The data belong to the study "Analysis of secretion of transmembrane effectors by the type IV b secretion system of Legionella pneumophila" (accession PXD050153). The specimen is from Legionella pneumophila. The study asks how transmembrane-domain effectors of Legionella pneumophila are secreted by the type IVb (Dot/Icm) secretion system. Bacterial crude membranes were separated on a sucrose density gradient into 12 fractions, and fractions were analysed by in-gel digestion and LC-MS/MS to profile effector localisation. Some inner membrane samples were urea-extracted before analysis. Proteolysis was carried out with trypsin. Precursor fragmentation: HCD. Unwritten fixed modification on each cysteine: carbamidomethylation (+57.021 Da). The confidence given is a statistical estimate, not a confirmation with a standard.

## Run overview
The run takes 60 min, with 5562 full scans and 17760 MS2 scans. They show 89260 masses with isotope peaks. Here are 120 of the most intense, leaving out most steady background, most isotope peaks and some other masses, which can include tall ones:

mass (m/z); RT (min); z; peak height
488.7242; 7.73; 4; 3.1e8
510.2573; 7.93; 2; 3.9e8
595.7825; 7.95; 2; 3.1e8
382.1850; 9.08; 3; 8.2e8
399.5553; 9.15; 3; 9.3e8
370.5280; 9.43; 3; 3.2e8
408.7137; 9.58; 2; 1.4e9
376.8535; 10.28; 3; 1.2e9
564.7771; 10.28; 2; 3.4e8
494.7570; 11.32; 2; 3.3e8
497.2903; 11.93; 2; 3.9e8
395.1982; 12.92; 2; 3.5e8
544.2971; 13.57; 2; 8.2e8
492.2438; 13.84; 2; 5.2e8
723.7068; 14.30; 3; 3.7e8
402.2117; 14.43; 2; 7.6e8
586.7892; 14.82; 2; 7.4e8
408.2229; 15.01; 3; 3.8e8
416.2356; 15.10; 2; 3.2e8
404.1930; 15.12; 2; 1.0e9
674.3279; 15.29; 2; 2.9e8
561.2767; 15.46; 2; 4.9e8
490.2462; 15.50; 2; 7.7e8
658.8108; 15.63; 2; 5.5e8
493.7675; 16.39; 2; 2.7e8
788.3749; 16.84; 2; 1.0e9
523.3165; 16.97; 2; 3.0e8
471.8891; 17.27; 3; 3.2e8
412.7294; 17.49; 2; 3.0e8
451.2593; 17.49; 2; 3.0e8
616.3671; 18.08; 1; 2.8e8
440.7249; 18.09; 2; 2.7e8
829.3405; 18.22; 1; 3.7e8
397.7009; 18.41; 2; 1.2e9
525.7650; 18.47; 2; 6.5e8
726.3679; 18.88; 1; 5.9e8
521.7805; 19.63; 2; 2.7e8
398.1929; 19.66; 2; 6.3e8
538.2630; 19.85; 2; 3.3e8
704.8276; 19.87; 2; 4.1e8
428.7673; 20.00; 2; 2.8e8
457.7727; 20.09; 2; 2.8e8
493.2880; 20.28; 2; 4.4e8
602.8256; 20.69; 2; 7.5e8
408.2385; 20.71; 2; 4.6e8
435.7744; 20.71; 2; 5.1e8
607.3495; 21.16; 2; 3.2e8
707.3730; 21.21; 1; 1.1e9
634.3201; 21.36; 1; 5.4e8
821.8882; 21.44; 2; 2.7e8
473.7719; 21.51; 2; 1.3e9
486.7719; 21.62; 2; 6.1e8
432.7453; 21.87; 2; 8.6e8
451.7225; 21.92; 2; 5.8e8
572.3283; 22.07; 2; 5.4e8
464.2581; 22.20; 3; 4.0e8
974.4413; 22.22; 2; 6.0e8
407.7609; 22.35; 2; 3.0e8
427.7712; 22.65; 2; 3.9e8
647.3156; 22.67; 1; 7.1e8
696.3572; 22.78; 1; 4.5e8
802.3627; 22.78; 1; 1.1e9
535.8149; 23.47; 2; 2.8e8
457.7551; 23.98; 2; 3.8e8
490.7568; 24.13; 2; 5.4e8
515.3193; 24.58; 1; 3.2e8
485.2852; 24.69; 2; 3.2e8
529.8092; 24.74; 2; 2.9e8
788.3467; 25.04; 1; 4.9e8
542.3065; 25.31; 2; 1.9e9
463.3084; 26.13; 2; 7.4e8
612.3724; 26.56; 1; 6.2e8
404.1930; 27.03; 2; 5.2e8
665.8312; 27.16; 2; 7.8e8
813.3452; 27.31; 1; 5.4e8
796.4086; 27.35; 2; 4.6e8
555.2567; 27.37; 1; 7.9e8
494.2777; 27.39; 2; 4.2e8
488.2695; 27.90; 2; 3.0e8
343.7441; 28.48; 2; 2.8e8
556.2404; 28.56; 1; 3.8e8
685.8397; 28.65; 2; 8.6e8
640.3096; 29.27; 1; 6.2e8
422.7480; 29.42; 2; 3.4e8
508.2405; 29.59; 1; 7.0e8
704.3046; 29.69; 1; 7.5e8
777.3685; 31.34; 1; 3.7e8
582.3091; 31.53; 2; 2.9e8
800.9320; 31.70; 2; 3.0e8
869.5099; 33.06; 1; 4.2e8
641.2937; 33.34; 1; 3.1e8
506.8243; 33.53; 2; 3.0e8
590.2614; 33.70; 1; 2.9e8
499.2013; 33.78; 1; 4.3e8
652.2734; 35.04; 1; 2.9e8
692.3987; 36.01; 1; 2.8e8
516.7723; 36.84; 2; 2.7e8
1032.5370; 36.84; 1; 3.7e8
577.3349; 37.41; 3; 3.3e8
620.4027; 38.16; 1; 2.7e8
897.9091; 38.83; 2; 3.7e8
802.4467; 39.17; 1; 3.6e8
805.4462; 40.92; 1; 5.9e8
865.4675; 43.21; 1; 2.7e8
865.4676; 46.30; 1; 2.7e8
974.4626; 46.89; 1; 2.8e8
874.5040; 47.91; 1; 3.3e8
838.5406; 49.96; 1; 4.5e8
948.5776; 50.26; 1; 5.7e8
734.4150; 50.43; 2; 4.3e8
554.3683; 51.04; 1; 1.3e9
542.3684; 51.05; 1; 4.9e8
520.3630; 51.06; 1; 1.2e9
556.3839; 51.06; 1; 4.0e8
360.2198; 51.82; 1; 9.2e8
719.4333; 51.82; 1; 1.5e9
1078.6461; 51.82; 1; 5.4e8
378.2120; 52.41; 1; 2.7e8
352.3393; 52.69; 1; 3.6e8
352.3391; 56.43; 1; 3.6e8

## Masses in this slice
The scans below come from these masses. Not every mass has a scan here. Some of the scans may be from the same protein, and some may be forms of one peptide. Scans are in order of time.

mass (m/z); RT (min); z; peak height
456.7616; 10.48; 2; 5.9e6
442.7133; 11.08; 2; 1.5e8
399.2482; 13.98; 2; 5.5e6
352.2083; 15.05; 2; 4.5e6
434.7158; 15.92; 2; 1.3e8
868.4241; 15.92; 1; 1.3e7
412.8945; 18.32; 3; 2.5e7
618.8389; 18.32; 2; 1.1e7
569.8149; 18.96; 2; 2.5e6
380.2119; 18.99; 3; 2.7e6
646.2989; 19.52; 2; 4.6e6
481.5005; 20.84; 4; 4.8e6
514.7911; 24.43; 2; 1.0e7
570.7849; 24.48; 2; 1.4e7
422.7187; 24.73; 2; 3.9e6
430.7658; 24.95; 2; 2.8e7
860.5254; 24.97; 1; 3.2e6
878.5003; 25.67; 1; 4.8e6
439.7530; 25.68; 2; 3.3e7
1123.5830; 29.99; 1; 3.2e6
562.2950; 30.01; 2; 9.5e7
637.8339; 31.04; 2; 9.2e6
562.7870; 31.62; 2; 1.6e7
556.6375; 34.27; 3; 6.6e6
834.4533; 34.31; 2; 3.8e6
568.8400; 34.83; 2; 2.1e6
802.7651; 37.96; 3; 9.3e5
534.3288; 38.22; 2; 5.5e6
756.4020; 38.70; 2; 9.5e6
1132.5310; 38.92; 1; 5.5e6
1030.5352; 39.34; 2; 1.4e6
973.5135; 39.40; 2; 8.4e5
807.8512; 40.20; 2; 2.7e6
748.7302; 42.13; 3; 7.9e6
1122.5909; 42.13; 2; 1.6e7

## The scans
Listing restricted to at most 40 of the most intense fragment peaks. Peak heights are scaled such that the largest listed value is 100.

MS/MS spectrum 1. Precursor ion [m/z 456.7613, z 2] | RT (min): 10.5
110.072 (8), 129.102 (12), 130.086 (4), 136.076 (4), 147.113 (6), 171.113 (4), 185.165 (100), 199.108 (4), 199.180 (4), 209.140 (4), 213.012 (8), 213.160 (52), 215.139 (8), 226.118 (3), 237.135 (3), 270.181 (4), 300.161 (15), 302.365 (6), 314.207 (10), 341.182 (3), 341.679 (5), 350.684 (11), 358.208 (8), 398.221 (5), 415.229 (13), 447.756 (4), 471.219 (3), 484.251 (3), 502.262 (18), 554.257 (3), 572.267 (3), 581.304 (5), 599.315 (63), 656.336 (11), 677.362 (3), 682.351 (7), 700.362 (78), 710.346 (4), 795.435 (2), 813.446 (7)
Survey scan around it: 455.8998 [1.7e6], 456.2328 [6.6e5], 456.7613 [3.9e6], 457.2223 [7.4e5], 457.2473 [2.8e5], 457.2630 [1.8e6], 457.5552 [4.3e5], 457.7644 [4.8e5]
Peak labels: 147.113 y1, 358.208 y3, 415.229 y4, 502.262 y5, 599.315 y6, 300.161 y6²⁺, 700.362 y7, 350.684 y7²⁺, 813.446 y8, 213.160 b2, 314.207 b3, 129.102 y1-H2O, 130.086 y1-NH3, 341.182 y3-NH3, 484.251 y5-H2O, 581.304 y6-H2O, 682.351 y7-H2O, 341.679 y7-H2O²⁺, 795.435 y8-H2O, 398.221 y8-H2O²⁺, 185.165 a2, 447.756 precursor-H2O²⁺, 171.113 TP-CO internal, 199.108 TP internal, 215.139 IT internal
Call: VITPSGPNK [high, 99%]

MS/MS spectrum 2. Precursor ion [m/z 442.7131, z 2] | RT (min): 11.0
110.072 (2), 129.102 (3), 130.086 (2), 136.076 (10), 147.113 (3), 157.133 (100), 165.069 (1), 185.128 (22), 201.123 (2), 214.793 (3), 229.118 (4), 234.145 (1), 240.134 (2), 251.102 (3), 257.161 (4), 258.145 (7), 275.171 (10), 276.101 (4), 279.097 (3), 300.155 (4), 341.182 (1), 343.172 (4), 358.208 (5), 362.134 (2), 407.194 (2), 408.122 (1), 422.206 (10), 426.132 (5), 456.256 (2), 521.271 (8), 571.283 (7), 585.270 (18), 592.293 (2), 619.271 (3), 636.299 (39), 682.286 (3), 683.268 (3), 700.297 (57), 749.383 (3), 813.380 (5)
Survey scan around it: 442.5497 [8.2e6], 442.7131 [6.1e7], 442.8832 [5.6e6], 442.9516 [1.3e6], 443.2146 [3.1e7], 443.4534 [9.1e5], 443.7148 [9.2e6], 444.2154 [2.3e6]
Peak labels: 147.113 y1, 275.171 y2, 422.206 y3, 585.270 y4, 700.297 y5, 813.380 y6, 407.194 y6²⁺, 185.128 b2, 300.155 b3, 129.102 y1-H2O, 130.086 y1-NH3, 257.161 y2-H2O, 258.145 y2-NH3, 358.208 y3-CH4SO, 521.271 y4-CH4SO, 636.299 y5-CH4SO, 682.286 y5-H2O, 683.268 y5-NH3, 749.383 y6-CH4SO, 157.133 a2, 201.123 LD-CO internal, 229.118 LD internal, 251.102 DY-CO internal, 276.101 M[Oxidation]Q internal, 279.097 DY internal, 426.132 DYM[Oxidation] internal, 136.076 immonium Y
Call: ALDYM[Oxidation]QK [high, 99%]

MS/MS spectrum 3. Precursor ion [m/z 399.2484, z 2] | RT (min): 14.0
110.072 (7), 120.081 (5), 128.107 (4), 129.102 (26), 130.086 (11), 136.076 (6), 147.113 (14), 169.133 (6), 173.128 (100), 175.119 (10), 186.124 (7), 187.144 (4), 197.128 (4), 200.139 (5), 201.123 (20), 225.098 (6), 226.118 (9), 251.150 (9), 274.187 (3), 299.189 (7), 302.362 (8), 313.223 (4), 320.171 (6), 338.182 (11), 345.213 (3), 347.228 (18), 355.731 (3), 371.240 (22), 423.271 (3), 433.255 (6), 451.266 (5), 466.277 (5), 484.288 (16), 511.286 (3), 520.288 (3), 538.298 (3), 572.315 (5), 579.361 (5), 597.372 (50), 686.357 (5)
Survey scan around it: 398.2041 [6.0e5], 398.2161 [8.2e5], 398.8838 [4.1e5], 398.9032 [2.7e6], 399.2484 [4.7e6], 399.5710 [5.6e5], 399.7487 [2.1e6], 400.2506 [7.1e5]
Peak labels: 147.113 y1, 347.228 y3, 484.288 y4, 597.372 y5, 299.189 y5²⁺, 355.731 y6²⁺, 201.123 b2, 451.266 b4, 538.298 b5, 129.102 y1-H2O, 130.086 y1-NH3, 466.277 y4-H2O, 579.361 y5-H2O, 433.255 b4-H2O, 520.288 b5-H2O, 173.128 a2, 423.271 a4, 225.098 HS internal, 251.150 LH internal, 320.171 LHS-H2O internal, 338.182 LHS internal, 110.072 immonium H
Call: SILHSIK [high, 98%]

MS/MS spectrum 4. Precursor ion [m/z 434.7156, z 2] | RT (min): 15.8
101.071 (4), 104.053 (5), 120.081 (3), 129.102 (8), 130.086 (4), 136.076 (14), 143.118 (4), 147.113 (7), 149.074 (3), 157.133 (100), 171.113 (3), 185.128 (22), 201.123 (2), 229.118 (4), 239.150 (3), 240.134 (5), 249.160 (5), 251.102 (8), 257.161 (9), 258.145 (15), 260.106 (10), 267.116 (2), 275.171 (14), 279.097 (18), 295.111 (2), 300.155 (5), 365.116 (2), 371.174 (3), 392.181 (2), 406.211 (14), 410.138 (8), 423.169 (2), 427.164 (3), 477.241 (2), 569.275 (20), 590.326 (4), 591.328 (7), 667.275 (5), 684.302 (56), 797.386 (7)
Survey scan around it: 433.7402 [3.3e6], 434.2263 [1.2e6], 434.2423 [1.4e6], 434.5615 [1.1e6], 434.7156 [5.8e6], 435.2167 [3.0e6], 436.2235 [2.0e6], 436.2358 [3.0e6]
Against scan 2, this peptide measures about 16.00 Da lighter. Shared peaks include that scan's b2, b3, y1 and y2. Moved by the same mass: that scan's y3 to 406.211, y4 to 569.275, y5 to 684.302, y6 to 797.386.
Peak labels: 147.113 y1, 275.171 y2, 406.211 y3, 569.275 y4, 684.302 y5, 797.386 y6, 185.128 b2, 300.155 b3, 129.102 y1-H2O, 130.086 y1-NH3, 257.161 y2-H2O, 258.145 y2-NH3, 667.275 y5-NH3, 157.133 a2, 201.123 LD-CO internal, 229.118 LD internal, 251.102 DY-CO internal, 260.106 MQ internal, 267.116 YM-CO internal, 279.097 DY internal, 295.111 YM internal, 392.181 LDY internal, 410.138 DYM internal, 423.169 YMQ internal, 101.071 immonium Q, 104.053 immonium M, 136.076 immonium Y
Call: ALDYMQK [high, 99%]

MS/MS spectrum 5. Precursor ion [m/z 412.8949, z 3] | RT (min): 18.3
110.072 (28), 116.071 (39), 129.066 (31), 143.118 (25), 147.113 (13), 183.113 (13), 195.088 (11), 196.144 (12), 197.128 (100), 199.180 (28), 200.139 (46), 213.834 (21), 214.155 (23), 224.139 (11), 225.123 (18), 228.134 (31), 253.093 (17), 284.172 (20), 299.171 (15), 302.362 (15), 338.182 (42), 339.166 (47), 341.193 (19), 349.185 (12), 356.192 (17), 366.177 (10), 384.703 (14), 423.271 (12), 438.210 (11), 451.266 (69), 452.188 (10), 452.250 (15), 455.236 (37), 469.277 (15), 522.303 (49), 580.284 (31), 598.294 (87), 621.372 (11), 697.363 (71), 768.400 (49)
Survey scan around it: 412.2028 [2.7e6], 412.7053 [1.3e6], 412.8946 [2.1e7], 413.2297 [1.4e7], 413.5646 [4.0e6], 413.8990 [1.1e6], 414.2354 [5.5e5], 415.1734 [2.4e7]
Peak labels: 147.113 y1, 284.172 y2, 341.193 y3, 455.236 y4, 598.294 y5, 697.363 y6, 349.185 y6²⁺, 768.400 y7, 384.703 y7²⁺, 356.192 b3, 469.277 b4, 438.210 y4-NH3, 580.284 y5-H2O, 224.139 b2-H2O, 225.123 b2-NH3, 338.182 b3-H2O, 339.166 b3-NH3, 451.266 b4-H2O, 452.250 b4-NH3, 522.303 b5-H2O, 621.372 b6-H2O, 214.155 a2, 195.088 GH internal, 200.139 IN-CO internal, 228.134 IN internal, 299.171 NLA internal, 452.188 E[Methyl]NGH internal, 110.072 immonium H
Call: QINLAVE[Methyl]NGHK [fairly high, 90%]

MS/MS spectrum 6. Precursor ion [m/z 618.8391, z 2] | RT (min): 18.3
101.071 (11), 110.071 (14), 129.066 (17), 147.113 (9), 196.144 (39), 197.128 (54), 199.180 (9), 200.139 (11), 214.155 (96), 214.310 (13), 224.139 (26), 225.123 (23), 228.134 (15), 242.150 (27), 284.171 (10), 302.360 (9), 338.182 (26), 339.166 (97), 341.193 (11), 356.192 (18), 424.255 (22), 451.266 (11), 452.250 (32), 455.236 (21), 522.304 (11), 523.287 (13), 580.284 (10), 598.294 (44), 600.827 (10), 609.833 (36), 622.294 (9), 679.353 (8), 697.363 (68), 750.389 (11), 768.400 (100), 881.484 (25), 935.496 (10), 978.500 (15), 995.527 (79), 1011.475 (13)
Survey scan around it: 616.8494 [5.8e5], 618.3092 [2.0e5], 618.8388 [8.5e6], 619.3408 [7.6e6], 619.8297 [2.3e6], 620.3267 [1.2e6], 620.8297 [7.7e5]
Same neutral mass as scan 5, at another charge and at about the same time. Shared peaks include that scan's b3, y1, y2, y3, y4, y5, y6 and y7.
Peak labels: 147.113 y1, 284.171 y2, 341.193 y3, 455.236 y4, 598.294 y5, 697.363 y6, 768.400 y7, 881.484 y8, 995.527 y9, 242.150 b2, 356.192 b3, 580.284 y5-H2O, 679.353 y6-H2O, 750.389 y7-H2O, 978.500 y9-NH3, 224.139 b2-H2O, 225.123 b2-NH3, 338.182 b3-H2O, 339.166 b3-NH3, 451.266 b4-H2O, 452.250 b4-NH3, 522.304 b5-H2O, 523.287 b5-NH3, 935.496 b9-H2O, 101.071 a1, 214.155 a2, 609.833 precursor-H2O²⁺, 200.139 IN-CO internal, 228.134 IN internal, 110.071 immonium H
Call: QINLAVE[Methyl]NGHK [fairly high, 90%]

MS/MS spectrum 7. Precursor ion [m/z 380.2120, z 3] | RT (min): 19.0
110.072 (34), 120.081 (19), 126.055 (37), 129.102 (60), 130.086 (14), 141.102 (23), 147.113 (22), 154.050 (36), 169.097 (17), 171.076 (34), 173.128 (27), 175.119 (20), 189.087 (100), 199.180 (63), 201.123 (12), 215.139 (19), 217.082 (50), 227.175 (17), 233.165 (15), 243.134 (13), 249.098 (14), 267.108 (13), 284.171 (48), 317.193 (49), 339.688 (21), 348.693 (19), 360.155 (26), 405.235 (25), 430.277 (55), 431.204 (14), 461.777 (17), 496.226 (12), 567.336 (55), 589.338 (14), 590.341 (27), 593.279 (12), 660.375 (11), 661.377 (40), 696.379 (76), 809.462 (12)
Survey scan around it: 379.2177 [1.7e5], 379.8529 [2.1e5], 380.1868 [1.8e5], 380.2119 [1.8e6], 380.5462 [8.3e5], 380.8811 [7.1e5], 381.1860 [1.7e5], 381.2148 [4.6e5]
Peak labels: 175.119 y1, 317.193 y3, 430.277 y4, 567.336 y5, 284.171 y5²⁺, 696.379 y6, 348.693 y6²⁺, 809.462 y7, 405.235 y7²⁺, 461.777 y8²⁺, 217.082 b2, 339.688 y6-H2O²⁺, 189.087 a2, 199.180 LI-CO internal, 215.139 EL-CO internal, 227.175 LI internal, 243.134 EL internal, 249.098 EH-H2O internal, 267.108 EH internal, 110.072 immonium H
Call: SELIEHIAAR [high, 99%]

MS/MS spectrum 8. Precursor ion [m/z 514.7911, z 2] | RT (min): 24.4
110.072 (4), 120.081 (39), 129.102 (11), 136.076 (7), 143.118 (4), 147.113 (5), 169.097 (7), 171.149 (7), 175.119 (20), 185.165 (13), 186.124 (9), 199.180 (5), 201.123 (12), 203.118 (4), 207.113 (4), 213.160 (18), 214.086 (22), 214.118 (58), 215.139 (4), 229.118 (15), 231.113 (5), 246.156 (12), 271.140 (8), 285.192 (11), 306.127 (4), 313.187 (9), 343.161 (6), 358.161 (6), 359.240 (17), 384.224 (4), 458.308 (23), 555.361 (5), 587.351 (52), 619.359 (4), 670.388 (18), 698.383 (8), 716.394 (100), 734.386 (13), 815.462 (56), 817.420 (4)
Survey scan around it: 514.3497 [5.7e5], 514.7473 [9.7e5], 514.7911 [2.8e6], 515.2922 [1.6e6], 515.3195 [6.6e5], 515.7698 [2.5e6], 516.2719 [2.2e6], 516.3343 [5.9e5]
Peak labels: 175.119 y1, 246.156 y2, 359.240 y3, 458.308 y4, 587.351 y5, 716.394 y6, 815.462 y7, 214.118 b3, 313.187 b4, 698.383 y6-H2O, 186.124 a3, 285.192 a4, 185.165 VI-CO internal, 201.123 VE-CO internal, 213.160 VI internal, 229.118 VE internal, 358.161 VEE internal
Call: GGVVEEVIAR [high, 99%]

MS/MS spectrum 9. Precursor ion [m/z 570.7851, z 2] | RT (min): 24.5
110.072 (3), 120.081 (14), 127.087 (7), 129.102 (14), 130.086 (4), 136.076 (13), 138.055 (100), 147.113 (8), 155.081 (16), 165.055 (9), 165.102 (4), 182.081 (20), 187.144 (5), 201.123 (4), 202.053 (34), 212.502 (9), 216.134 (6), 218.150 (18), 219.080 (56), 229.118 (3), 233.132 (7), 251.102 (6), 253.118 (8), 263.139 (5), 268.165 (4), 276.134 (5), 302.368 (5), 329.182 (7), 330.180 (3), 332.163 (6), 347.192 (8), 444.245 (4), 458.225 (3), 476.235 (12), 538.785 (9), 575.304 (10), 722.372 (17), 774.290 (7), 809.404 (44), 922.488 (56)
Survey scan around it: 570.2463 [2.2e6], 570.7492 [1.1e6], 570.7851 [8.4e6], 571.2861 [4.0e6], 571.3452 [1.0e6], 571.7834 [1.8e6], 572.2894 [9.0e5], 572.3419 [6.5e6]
Peak labels: 147.113 y1, 218.150 y2, 347.192 y3, 476.235 y4, 575.304 y5, 722.372 y6, 809.404 y7, 922.488 y8, 219.080 b2, 332.163 b3, 129.102 y1-H2O, 130.086 y1-NH3, 201.123 y2-NH3, 329.182 y3-H2O, 458.225 y4-H2O, 155.081 b2-CH4SO, 268.165 b3-CH4SO, 538.785 precursor-CH4SO²⁺, 229.118 VQ[Deamidated] internal, 120.081 immonium F
Call: AM[Oxidation]LSFVQ[Deamidated]EAK [high, 99%]

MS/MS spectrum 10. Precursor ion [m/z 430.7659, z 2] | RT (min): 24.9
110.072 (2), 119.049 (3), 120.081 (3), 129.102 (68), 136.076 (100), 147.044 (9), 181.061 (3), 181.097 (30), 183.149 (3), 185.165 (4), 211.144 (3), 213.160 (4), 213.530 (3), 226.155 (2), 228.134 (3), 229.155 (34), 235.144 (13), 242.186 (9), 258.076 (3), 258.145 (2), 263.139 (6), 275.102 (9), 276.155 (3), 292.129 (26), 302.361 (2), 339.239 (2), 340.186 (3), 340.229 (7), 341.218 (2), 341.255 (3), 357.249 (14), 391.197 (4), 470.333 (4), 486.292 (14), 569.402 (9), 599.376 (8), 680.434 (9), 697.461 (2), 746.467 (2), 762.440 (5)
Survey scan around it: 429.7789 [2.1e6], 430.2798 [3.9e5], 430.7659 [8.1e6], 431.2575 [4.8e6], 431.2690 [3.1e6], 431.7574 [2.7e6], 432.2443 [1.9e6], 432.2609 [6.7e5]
Peak labels: 229.155 y2, 357.249 y3, 470.333 y4, 569.402 y5, 697.461 y6, 292.129 b2, 391.197 b3, 211.144 y2-H2O, 339.239 y3-H2O, 680.434 y6-NH3, 275.102 b2-NH3, 185.165 VI-CO internal, 213.160 VI internal, 226.155 KP internal, 228.134 QV internal, 242.186 IK internal, 341.218 QVI internal, 341.255 VIK internal, 136.076 immonium Y
Call: YQVIKPL [high, 99%]

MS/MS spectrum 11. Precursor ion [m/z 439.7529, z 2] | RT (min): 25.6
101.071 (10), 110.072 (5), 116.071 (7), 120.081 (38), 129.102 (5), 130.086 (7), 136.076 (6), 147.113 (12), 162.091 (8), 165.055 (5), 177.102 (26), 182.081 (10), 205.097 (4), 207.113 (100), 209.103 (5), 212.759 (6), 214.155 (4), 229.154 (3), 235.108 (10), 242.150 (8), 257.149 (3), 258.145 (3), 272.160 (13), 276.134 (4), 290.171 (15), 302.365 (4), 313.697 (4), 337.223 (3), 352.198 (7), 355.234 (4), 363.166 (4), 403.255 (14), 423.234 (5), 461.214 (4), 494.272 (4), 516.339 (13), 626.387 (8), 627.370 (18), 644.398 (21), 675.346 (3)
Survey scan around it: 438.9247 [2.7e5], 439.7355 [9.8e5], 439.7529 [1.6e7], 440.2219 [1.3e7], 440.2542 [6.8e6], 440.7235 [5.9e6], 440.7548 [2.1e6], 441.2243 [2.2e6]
Peak labels: 147.113 y1, 290.171 y2, 403.255 y3, 516.339 y4, 644.398 y5, 235.108 b2, 363.166 b3, 129.102 y1-H2O, 130.086 y1-NH3, 272.160 y2-H2O, 626.387 y5-H2O, 627.370 y5-NH3, 313.697 y5-H2O²⁺, 207.113 a2, 214.155 QI-CO internal, 229.154 IE[Methyl]-CO internal, 242.150 QI internal, 257.149 IE[Methyl] internal, 276.134 FQ internal, 355.234 QII internal, 101.071 immonium Q, 120.081 immonium F
Call: SFQIIE[Methyl]K [fairly high, 90%]

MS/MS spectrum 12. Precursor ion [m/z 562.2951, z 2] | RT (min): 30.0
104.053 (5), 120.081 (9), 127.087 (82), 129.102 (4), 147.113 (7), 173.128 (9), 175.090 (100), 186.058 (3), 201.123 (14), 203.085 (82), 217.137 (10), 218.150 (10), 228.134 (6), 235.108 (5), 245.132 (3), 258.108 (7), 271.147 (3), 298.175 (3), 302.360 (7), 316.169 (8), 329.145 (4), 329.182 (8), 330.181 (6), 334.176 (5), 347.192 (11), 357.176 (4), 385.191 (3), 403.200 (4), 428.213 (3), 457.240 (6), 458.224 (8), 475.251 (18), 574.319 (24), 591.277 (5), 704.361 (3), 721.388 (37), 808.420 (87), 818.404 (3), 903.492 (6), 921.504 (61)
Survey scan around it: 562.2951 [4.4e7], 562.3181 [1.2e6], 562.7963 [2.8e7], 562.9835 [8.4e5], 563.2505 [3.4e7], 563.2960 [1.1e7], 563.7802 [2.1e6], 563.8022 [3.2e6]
Compared with scan 9, the neutral mass is about 16.98 Da lighter. Recurring here: scan 9's y1, y2 and y3.
Peak labels: 147.113 y1, 218.150 y2, 347.192 y3, 475.251 y4, 574.319 y5, 721.388 y6, 808.420 y7, 921.504 y8, 203.085 b2, 316.169 b3, 403.200 b4, 129.102 y1-H2O, 201.123 y2-NH3, 329.182 y3-H2O, 457.240 y4-H2O, 458.224 y4-NH3, 704.361 y6-NH3, 903.492 y8-H2O, 385.191 b4-H2O, 175.090 a2, 217.137 ML-CO internal, 228.134 VQ internal, 235.108 SF internal, 245.132 ML internal, 258.108 QE internal, 329.145 QEA internal, 334.176 SFV internal, 357.176 VQE internal, 428.213 VQEA internal, 104.053 immonium M, 120.081 immonium F
Call: AMLSFVQEAK [high, 99%]

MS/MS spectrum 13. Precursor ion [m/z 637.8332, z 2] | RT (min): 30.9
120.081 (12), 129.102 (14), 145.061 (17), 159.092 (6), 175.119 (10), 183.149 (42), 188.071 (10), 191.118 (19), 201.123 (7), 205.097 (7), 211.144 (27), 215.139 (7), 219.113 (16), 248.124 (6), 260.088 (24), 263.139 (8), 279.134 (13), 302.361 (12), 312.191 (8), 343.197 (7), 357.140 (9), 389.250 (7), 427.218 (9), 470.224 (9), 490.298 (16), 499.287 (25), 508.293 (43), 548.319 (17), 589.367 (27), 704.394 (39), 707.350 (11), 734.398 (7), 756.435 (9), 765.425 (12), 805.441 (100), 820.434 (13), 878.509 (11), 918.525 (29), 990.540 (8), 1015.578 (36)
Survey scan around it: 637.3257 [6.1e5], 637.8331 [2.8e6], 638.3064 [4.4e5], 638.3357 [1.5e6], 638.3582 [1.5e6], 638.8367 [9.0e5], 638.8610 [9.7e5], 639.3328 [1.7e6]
Peak labels: 175.119 y1, 389.250 y3, 490.298 y4, 589.367 y5, 704.394 y6, 805.441 y7, 918.525 y8, 1015.578 y9, 508.293 y9²⁺, 145.061 b2, 260.088 b3, 357.140 b4, 470.224 b5, 499.287 y9-H2O²⁺, 183.149 PL-CO internal, 201.123 VT internal, 211.144 PL internal, 215.139 LT internal, 312.191 PLT internal, 427.218 DPLT internal
Call: SGDPLTDVTTLR [high, 99%]

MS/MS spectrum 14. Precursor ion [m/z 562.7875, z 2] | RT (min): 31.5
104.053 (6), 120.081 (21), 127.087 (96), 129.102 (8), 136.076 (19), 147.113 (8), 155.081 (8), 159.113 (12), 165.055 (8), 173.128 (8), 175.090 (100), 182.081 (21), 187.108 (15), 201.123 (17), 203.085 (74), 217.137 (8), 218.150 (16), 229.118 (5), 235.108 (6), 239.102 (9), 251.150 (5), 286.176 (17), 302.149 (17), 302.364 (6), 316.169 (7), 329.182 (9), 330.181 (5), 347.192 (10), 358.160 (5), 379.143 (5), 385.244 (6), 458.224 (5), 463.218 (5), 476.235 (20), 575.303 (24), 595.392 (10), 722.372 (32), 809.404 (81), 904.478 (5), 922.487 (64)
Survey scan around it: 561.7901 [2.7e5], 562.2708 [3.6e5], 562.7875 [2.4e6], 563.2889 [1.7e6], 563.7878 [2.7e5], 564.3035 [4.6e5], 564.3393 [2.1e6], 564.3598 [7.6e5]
Relative to scan 12, this peptide measures about 0.98 Da heavier. The peaks in common include that scan's b2, b3, y1, y2 and y3. Moved by the same mass: that scan's y4 to 476.235, y5 to 575.303, y6 to 722.372, y7 to 809.404, y8 to 922.487.
Peak labels: 147.113 y1, 218.150 y2, 347.192 y3, 476.235 y4, 575.303 y5, 722.372 y6, 809.404 y7, 922.487 y8, 203.085 b2, 316.169 b3, 129.102 y1-H2O, 201.123 y2-NH3, 329.182 y3-H2O, 458.224 y4-H2O, 904.478 y8-H2O, 175.090 a2, 229.118 VQ[Deamidated] internal, 235.108 SF internal, 358.160 VQ[Deamidated]E internal, 463.218 SFVQ[Deamidated] internal, 104.053 immonium M, 120.081 immonium F
Call: AMLSFVQ[Deamidated]EAK [high, 99%]

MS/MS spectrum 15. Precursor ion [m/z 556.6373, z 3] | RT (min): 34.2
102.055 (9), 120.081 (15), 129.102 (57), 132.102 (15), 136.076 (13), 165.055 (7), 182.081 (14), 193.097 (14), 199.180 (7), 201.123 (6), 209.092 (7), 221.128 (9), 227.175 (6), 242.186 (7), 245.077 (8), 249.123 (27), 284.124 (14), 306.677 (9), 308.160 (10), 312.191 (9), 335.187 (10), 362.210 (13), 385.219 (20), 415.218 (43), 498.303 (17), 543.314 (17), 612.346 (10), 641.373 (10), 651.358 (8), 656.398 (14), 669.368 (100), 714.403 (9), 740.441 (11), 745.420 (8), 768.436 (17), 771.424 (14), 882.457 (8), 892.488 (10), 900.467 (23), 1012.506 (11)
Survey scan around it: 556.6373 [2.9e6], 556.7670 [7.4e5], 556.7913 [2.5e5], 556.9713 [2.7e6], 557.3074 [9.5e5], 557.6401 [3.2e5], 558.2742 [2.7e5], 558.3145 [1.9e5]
Peak labels: 132.102 y1, 415.218 y4, 543.314 y5, 656.398 y6, 771.424 y7, 900.467 y8, 385.219 b3, 498.303 b4, 612.346 b5, 306.677 b5²⁺, 669.368 b6, 335.187 b6²⁺, 768.436 b7, 1012.506 b9, 882.457 y8-H2O, 651.358 b6-H2O, 641.373 a6, 740.441 a7, 242.186 LK internal, 245.077 ED internal, 284.124 PGE internal, 102.055 immonium E
Call: RLDINGVEDLKPGEL [high, 99%]

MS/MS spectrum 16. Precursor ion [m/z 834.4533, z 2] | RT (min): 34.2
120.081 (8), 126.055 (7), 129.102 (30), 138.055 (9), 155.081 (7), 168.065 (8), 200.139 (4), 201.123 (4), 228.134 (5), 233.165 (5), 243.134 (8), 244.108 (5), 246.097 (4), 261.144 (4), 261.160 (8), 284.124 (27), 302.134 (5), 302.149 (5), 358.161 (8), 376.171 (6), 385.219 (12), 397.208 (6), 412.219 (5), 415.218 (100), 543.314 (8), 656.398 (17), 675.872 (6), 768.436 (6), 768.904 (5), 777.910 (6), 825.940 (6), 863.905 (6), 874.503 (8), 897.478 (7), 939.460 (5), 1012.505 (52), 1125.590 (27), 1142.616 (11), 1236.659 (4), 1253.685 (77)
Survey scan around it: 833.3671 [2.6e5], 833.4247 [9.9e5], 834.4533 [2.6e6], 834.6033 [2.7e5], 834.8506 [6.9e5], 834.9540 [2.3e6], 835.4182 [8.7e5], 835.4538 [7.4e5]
Same neutral mass as scan 15, in a different charge state and at about the same time. Shared peaks include scan 15's b3, b7, b9, y4, y5 and y6.
Peak labels: 261.144 y2, 415.218 y4, 543.314 y5, 656.398 y6, 385.219 b3, 768.436 b7, 897.478 b8, 1012.505 b9, 1125.590 b10, 1253.685 b11, 675.872 b12²⁺, 768.904 b14²⁺, 243.134 y2-H2O, 397.208 y4-H2O, 1236.659 b11-NH3, 825.940 precursor-NH3²⁺, 155.081 PG internal, 200.139 IN-CO internal, 228.134 IN internal, 284.124 PGE internal, 358.161 EDL internal, 412.219 KPGE internal
Call: RLDINGVEDLKPGEL [high, 99%]

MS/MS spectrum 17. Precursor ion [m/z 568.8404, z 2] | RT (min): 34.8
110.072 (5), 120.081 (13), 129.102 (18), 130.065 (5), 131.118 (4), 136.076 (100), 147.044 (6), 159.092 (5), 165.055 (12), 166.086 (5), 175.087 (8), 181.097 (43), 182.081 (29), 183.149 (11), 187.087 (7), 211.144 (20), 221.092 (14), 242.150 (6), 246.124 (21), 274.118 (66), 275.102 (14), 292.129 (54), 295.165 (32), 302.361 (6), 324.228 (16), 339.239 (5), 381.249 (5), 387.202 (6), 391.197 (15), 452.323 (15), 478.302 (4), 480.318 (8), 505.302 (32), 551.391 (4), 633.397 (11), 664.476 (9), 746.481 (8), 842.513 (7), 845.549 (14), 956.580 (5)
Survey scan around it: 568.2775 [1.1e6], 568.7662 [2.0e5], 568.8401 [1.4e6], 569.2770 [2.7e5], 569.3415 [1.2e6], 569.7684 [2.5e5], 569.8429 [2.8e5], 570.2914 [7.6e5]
Relative to scan 10, the neutral mass is about 276.15 Da heavier. Shared peaks include scan 10's b2 and b3. Moved by the same mass: scan 10's y2 to 505.302 (y4 here), y3 to 633.397 (y5 here), y4 to 746.481 (y6 here), y5 to 845.549 (y7 here).
Peak labels: 182.081 y1, 295.165 y2, 505.302 y4, 633.397 y5, 746.481 y6, 845.549 y7, 292.129 b2, 391.197 b3, 842.513 b7, 478.302 b8²⁺, 956.580 y8-NH3, 274.118 b2-H2O, 275.102 b2-NH3, 183.149 PL-CO internal, 211.144 PL internal, 324.228 PLI internal, 339.239 IKP internal, 452.323 IKPL internal, 136.076 immonium Y
Call: YQVIKPLIY [high, 99%]

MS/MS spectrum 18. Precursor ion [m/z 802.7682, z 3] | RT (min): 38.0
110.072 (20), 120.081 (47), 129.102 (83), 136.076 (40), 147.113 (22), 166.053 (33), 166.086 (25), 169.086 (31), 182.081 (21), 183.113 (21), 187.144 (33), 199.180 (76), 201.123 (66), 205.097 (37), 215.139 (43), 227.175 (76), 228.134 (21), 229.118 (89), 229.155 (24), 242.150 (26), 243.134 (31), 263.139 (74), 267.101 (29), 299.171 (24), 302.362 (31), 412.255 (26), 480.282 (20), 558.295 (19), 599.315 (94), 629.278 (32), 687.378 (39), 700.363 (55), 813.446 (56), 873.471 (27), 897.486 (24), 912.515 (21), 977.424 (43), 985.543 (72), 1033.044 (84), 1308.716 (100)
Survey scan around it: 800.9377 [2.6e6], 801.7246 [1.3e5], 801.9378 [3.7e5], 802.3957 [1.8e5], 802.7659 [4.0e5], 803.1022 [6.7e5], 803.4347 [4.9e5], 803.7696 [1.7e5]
Against scan 1, the neutral mass is about 1493.77 Da heavier. Recurring here: scan 1's y1, y6, y7 and y8.
Peak labels: 147.113 y1, 599.315 y6, 700.363 y7, 813.446 y8, 912.515 y9, 1308.716 y13, 897.486 y17²⁺, 1033.044 y20²⁺, 229.118 b2, 129.102 y1-H2O, 201.123 a2
Call: LDIN[Deamidated]GVEDLKPGELVITPSGPNK [fairly high, 85%]; something else [very low, 15%]

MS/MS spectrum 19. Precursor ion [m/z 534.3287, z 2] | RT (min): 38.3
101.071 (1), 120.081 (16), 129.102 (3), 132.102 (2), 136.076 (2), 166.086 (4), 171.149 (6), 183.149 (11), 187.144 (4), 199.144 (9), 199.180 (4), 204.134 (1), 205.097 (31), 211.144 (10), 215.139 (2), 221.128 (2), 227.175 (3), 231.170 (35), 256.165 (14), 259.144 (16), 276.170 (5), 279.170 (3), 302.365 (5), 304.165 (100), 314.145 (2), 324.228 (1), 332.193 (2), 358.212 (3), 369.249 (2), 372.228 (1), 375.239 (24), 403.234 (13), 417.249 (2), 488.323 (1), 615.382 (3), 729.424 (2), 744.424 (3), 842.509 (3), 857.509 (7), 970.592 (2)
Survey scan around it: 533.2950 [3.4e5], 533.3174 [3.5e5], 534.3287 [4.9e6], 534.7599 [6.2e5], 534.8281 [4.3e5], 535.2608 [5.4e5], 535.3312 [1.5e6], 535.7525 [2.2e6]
Peak labels: 204.134 y2, 332.193 y3, 615.382 y6, 744.424 y7, 857.509 y8, 970.592 y9, 211.144 b2, 324.228 b3, 129.102 y1-H2O, 183.149 a2, 101.071 immonium Q
Call: PLLEGLLQGK [fairly high, 90%]

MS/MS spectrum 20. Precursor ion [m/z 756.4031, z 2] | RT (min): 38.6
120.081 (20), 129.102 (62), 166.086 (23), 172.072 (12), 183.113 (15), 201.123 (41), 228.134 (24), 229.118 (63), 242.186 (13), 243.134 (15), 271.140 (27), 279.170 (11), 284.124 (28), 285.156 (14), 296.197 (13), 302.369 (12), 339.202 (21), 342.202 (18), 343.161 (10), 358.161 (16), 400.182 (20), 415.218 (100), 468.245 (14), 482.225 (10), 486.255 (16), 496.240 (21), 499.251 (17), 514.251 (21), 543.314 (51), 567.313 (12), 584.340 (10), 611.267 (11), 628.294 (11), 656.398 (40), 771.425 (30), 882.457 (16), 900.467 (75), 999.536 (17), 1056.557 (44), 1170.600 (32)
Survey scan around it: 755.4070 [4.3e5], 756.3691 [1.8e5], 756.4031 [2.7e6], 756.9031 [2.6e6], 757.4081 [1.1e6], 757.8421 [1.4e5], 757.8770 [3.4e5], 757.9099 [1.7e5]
Compared with scan 15, the neutral mass is about 156.10 Da lighter. The peaks in common include scan 15's y4, y5, y6, y7 and y8. Moved by the same mass: scan 15's b3 to 229.118 (b2 here), b4 to 342.202 (b3 here).
Peak labels: 415.218 y4, 543.314 y5, 656.398 y6, 771.425 y7, 900.467 y8, 999.536 y9, 1056.557 y10, 1170.600 y11, 229.118 b2, 342.202 b3, 243.134 y2-H2O, 882.457 y8-H2O, 496.240 b5-NH3, 201.123 a2, 172.072 NG internal, 228.134 IN internal, 242.186 LK internal, 271.140 NGV internal, 284.124 PGE internal, 285.156 ING internal, 343.161 DIN internal, 358.161 EDL internal, 400.182 DING internal, 486.255 EDLK internal
Call: LDINGVEDLKPGEL [high, 99%]

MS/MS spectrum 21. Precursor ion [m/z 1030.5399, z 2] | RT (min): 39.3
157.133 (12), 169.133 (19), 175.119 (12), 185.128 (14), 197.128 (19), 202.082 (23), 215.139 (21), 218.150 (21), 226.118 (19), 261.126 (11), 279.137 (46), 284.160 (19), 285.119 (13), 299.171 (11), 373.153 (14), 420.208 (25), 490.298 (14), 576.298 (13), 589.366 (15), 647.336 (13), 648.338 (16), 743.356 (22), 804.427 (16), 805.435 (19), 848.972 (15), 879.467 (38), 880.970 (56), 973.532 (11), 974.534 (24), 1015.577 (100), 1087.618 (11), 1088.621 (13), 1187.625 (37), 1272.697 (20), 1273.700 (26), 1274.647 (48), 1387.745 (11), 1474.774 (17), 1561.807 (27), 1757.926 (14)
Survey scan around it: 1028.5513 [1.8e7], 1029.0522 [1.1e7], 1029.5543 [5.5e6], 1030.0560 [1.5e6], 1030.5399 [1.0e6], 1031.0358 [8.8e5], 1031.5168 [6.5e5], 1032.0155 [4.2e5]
Relative to scan 13, this peptide measures about 785.41 Da heavier. The peaks in common include scan 13's y1, y4, y5, y7 and y9.
Peak labels: 175.119 y1, 490.298 y4, 589.366 y5, 805.435 y7, 1015.577 y9, 1187.625 y11, 1274.647 y12, 1387.745 y13, 1474.774 y14, 1561.807 y15, 1757.926 y17, 879.467 y17²⁺, 202.082 b2, 285.119 b3-H2O, 169.133 PV-CO internal, 197.128 PV internal, 215.139 LT internal, 284.160 PVS internal
Call: NSTPVSSLSGDPLTDVTTLR [fairly high, 90%]

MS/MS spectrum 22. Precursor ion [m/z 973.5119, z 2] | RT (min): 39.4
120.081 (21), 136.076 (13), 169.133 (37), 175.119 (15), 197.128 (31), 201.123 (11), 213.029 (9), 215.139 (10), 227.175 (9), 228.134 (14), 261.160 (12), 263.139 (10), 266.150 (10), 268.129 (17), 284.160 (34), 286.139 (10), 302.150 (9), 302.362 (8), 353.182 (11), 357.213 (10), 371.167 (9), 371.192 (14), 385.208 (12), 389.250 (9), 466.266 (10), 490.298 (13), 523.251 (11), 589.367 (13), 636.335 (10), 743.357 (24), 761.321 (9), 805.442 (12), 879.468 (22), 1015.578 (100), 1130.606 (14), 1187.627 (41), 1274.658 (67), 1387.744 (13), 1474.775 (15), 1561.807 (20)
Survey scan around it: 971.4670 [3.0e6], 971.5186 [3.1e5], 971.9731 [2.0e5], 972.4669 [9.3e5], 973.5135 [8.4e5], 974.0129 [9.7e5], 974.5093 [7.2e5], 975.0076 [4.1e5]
Relative to scan 21, this peptide measures about 114.06 Da lighter. Shared peaks include that scan's y7, y9, y11, y12, y13, y14, y15 and y17²⁺.
Peak labels: 175.119 y1, 389.250 y3, 490.298 y4, 589.367 y5, 805.442 y7, 1015.578 y9, 1130.606 y10, 1187.627 y11, 1274.658 y12, 1387.744 y13, 1474.775 y14, 1561.807 y15, 879.468 y17²⁺, 286.139 b3, 385.208 b4, 268.129 b3-H2O, 357.213 a4, 169.133 PV-CO internal, 197.128 PV internal, 201.123 SL internal, 215.139 LT internal, 266.150 PVS-H2O internal, 284.160 PVS internal, 371.192 PVSS internal
Call: STPVSSLSGDPLTDVTTLR [high, 99%]

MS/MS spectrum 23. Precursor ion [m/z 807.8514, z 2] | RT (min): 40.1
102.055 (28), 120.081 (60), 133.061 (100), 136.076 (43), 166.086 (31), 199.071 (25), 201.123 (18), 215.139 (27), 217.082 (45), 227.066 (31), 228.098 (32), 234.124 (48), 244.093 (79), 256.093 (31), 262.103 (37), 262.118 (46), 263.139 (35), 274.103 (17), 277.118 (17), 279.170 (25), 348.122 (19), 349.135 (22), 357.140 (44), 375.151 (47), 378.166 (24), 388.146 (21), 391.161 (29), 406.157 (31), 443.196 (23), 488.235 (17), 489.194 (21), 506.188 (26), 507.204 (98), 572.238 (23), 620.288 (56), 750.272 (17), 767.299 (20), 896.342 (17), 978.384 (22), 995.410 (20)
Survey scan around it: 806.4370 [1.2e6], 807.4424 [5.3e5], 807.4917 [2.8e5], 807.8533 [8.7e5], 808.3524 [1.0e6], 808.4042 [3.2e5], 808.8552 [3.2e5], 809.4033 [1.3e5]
Peak labels: 133.061 y1, 262.103 y2, 349.135 y3, 406.157 y4, 507.204 y5, 620.288 y6, 262.118 b2, 391.161 b3, 506.188 b4, 767.299 b6, 896.342 b7, 995.410 b8, 244.093 y2-H2O, 388.146 y4-H2O, 489.194 y5-H2O, 750.272 b6-NH3, 978.384 b8-NH3, 234.124 a2, 199.071 SE-H2O internal, 215.139 IT internal, 217.082 SE internal, 256.093 GSE-H2O internal, 274.103 GSE internal, 277.118 FE internal, 375.151 TGSE internal, 102.055 immonium E, 120.081 immonium F
Call: NFEDNFEVITGSEN [high, 99%]

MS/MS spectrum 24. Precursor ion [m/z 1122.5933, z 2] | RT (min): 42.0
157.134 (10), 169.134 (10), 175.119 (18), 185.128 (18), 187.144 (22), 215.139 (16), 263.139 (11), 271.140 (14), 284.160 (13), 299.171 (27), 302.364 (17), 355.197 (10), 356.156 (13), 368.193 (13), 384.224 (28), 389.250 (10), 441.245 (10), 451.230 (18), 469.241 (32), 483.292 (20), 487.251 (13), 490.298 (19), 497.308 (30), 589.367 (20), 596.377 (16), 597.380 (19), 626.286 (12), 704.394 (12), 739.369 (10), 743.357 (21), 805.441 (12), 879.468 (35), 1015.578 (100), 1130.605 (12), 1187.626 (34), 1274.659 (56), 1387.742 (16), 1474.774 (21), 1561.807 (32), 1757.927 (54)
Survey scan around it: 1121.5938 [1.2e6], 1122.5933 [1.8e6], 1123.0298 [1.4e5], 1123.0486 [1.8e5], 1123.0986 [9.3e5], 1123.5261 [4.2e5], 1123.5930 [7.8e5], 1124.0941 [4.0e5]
Against scan 21, the neutral mass is about 184.11 Da heavier. Recurring here: scan 21's y9, y11, y12, y13, y14, y15, y17 and y17²⁺.
Peak labels: 175.119 y1, 389.250 y3, 490.298 y4, 589.367 y5, 704.394 y6, 805.441 y7, 1015.578 y9, 1130.605 y10, 1187.626 y11, 1274.659 y12, 1387.742 y13, 1474.774 y14, 1561.807 y15, 1757.927 y17, 879.468 y17²⁺, 185.128 b2, 299.171 b3, 487.251 b5, 368.193 b4-H2O, 469.241 b5-H2O, 157.134 a2, 187.144 LT-CO internal, 215.139 LT internal, 284.160 PVS internal
Call: ALNSTPVSSLSGDPLTDVTTLR [high, 99%]

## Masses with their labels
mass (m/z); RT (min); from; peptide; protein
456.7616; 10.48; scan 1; VITPSGPNK; DUF4845 domain-containing protein (A0A128XIA4)
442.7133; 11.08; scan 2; ALDYM[Oxidation]QK; Phasin family protein (A0AAN5PJ90)
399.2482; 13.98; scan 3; SILHSIK; DUF4845 domain-containing protein (A0A128XIA4)
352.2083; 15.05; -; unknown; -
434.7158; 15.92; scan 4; ALDYMQK; Phasin family protein (A0AAN5PJ90)
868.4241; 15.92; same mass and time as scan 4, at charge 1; ALDYMQK; Phasin family protein (A0AAN5PJ90)
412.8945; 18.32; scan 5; QINLAVE[Methyl]NGHK; Phasin family protein (A0AAN5PJ90)
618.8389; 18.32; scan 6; QINLAVE[Methyl]NGHK; Phasin family protein (A0AAN5PJ90)
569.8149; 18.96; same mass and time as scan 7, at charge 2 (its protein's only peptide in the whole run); SELIEHIAAR; ihfB (rests on one peptide)
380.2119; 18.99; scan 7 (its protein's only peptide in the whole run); SELIEHIAAR; ihfB (rests on one peptide)
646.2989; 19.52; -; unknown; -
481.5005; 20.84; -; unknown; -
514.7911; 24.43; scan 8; GGVVEEVIAR; CPBP family intramembrane metalloprotease (A0AAN5PGF9)
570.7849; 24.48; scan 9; AM[Oxidation]LSFVQ[Deamidated]EAK; Phasin family protein (A0AAN5PJ90)
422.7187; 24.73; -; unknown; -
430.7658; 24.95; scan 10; YQVIKPL; DUF4845 domain-containing protein (A0A128XIA4)
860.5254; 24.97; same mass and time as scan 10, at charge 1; YQVIKPL; DUF4845 domain-containing protein (A0A128XIA4)
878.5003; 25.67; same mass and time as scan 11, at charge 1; SFQIIE[Methyl]K; Phasin family protein (A0AAN5PJ90)
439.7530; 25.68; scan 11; SFQIIE[Methyl]K; Phasin family protein (A0AAN5PJ90)
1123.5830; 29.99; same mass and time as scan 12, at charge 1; AMLSFVQEAK; Phasin family protein (A0AAN5PJ90)
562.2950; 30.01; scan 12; AMLSFVQEAK; Phasin family protein (A0AAN5PJ90)
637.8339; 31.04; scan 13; SGDPLTDVTTLR; DUF4845 domain-containing protein (A0A128XIA4)
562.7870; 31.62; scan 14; AMLSFVQ[Deamidated]EAK; Phasin family protein (A0AAN5PJ90)
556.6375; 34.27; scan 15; RLDINGVEDLKPGEL; DUF4845 domain-containing protein (A0A128XIA4)
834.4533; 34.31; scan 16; RLDINGVEDLKPGEL; DUF4845 domain-containing protein (A0A128XIA4)
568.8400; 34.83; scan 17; YQVIKPLIY; DUF4845 domain-containing protein (A0A128XIA4)
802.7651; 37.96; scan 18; LDIN[Deamidated]GVEDLKPGELVITPSGPNK; DUF4845 domain-containing protein (A0A128XIA4)
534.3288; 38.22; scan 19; PLLEGLLQGK; CPBP family intramembrane metalloprotease (A0AAN5PGF9)
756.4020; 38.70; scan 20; LDINGVEDLKPGEL; DUF4845 domain-containing protein (A0A128XIA4)
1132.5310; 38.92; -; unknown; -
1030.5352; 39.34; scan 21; NSTPVSSLSGDPLTDVTTLR; DUF4845 domain-containing protein (A0A128XIA4)
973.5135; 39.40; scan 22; STPVSSLSGDPLTDVTTLR; DUF4845 domain-containing protein (A0A128XIA4)
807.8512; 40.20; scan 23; NFEDNFEVITGSEN; DUF4845 domain-containing protein (A0A128XIA4)
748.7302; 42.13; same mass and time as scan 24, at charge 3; ALNSTPVSSLSGDPLTDVTTLR; DUF4845 domain-containing protein (A0A128XIA4)
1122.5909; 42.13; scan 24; ALNSTPVSSLSGDPLTDVTTLR; DUF4845 domain-containing protein (A0A128XIA4)

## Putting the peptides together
- Scans 1, 3, 10, 13, 15, 16, 17, 18, 20, 21, 22, 23 and 24: 12 peptides of DUF4845 domain-containing protein (NCTC12000_02011, A0A128XIA4). These scans cover residues 38-66, 72-95, 102-110 and 117-130 of its 130 residues.
- Scans 2, 4, 5, 6, 9, 11, 12 and 14: 4 peptides of Phasin family protein (JBJ86_08120, A0AAN5PJ90). These scans cover residues 76-110 of its 118 residues.
- Scans 8 and 19: 2 peptides of CPBP family intramembrane metalloprotease (JBJ86_00445, A0AAN5PGF9). These scans cover residues 73-82 and 142-151 of its 249 residues.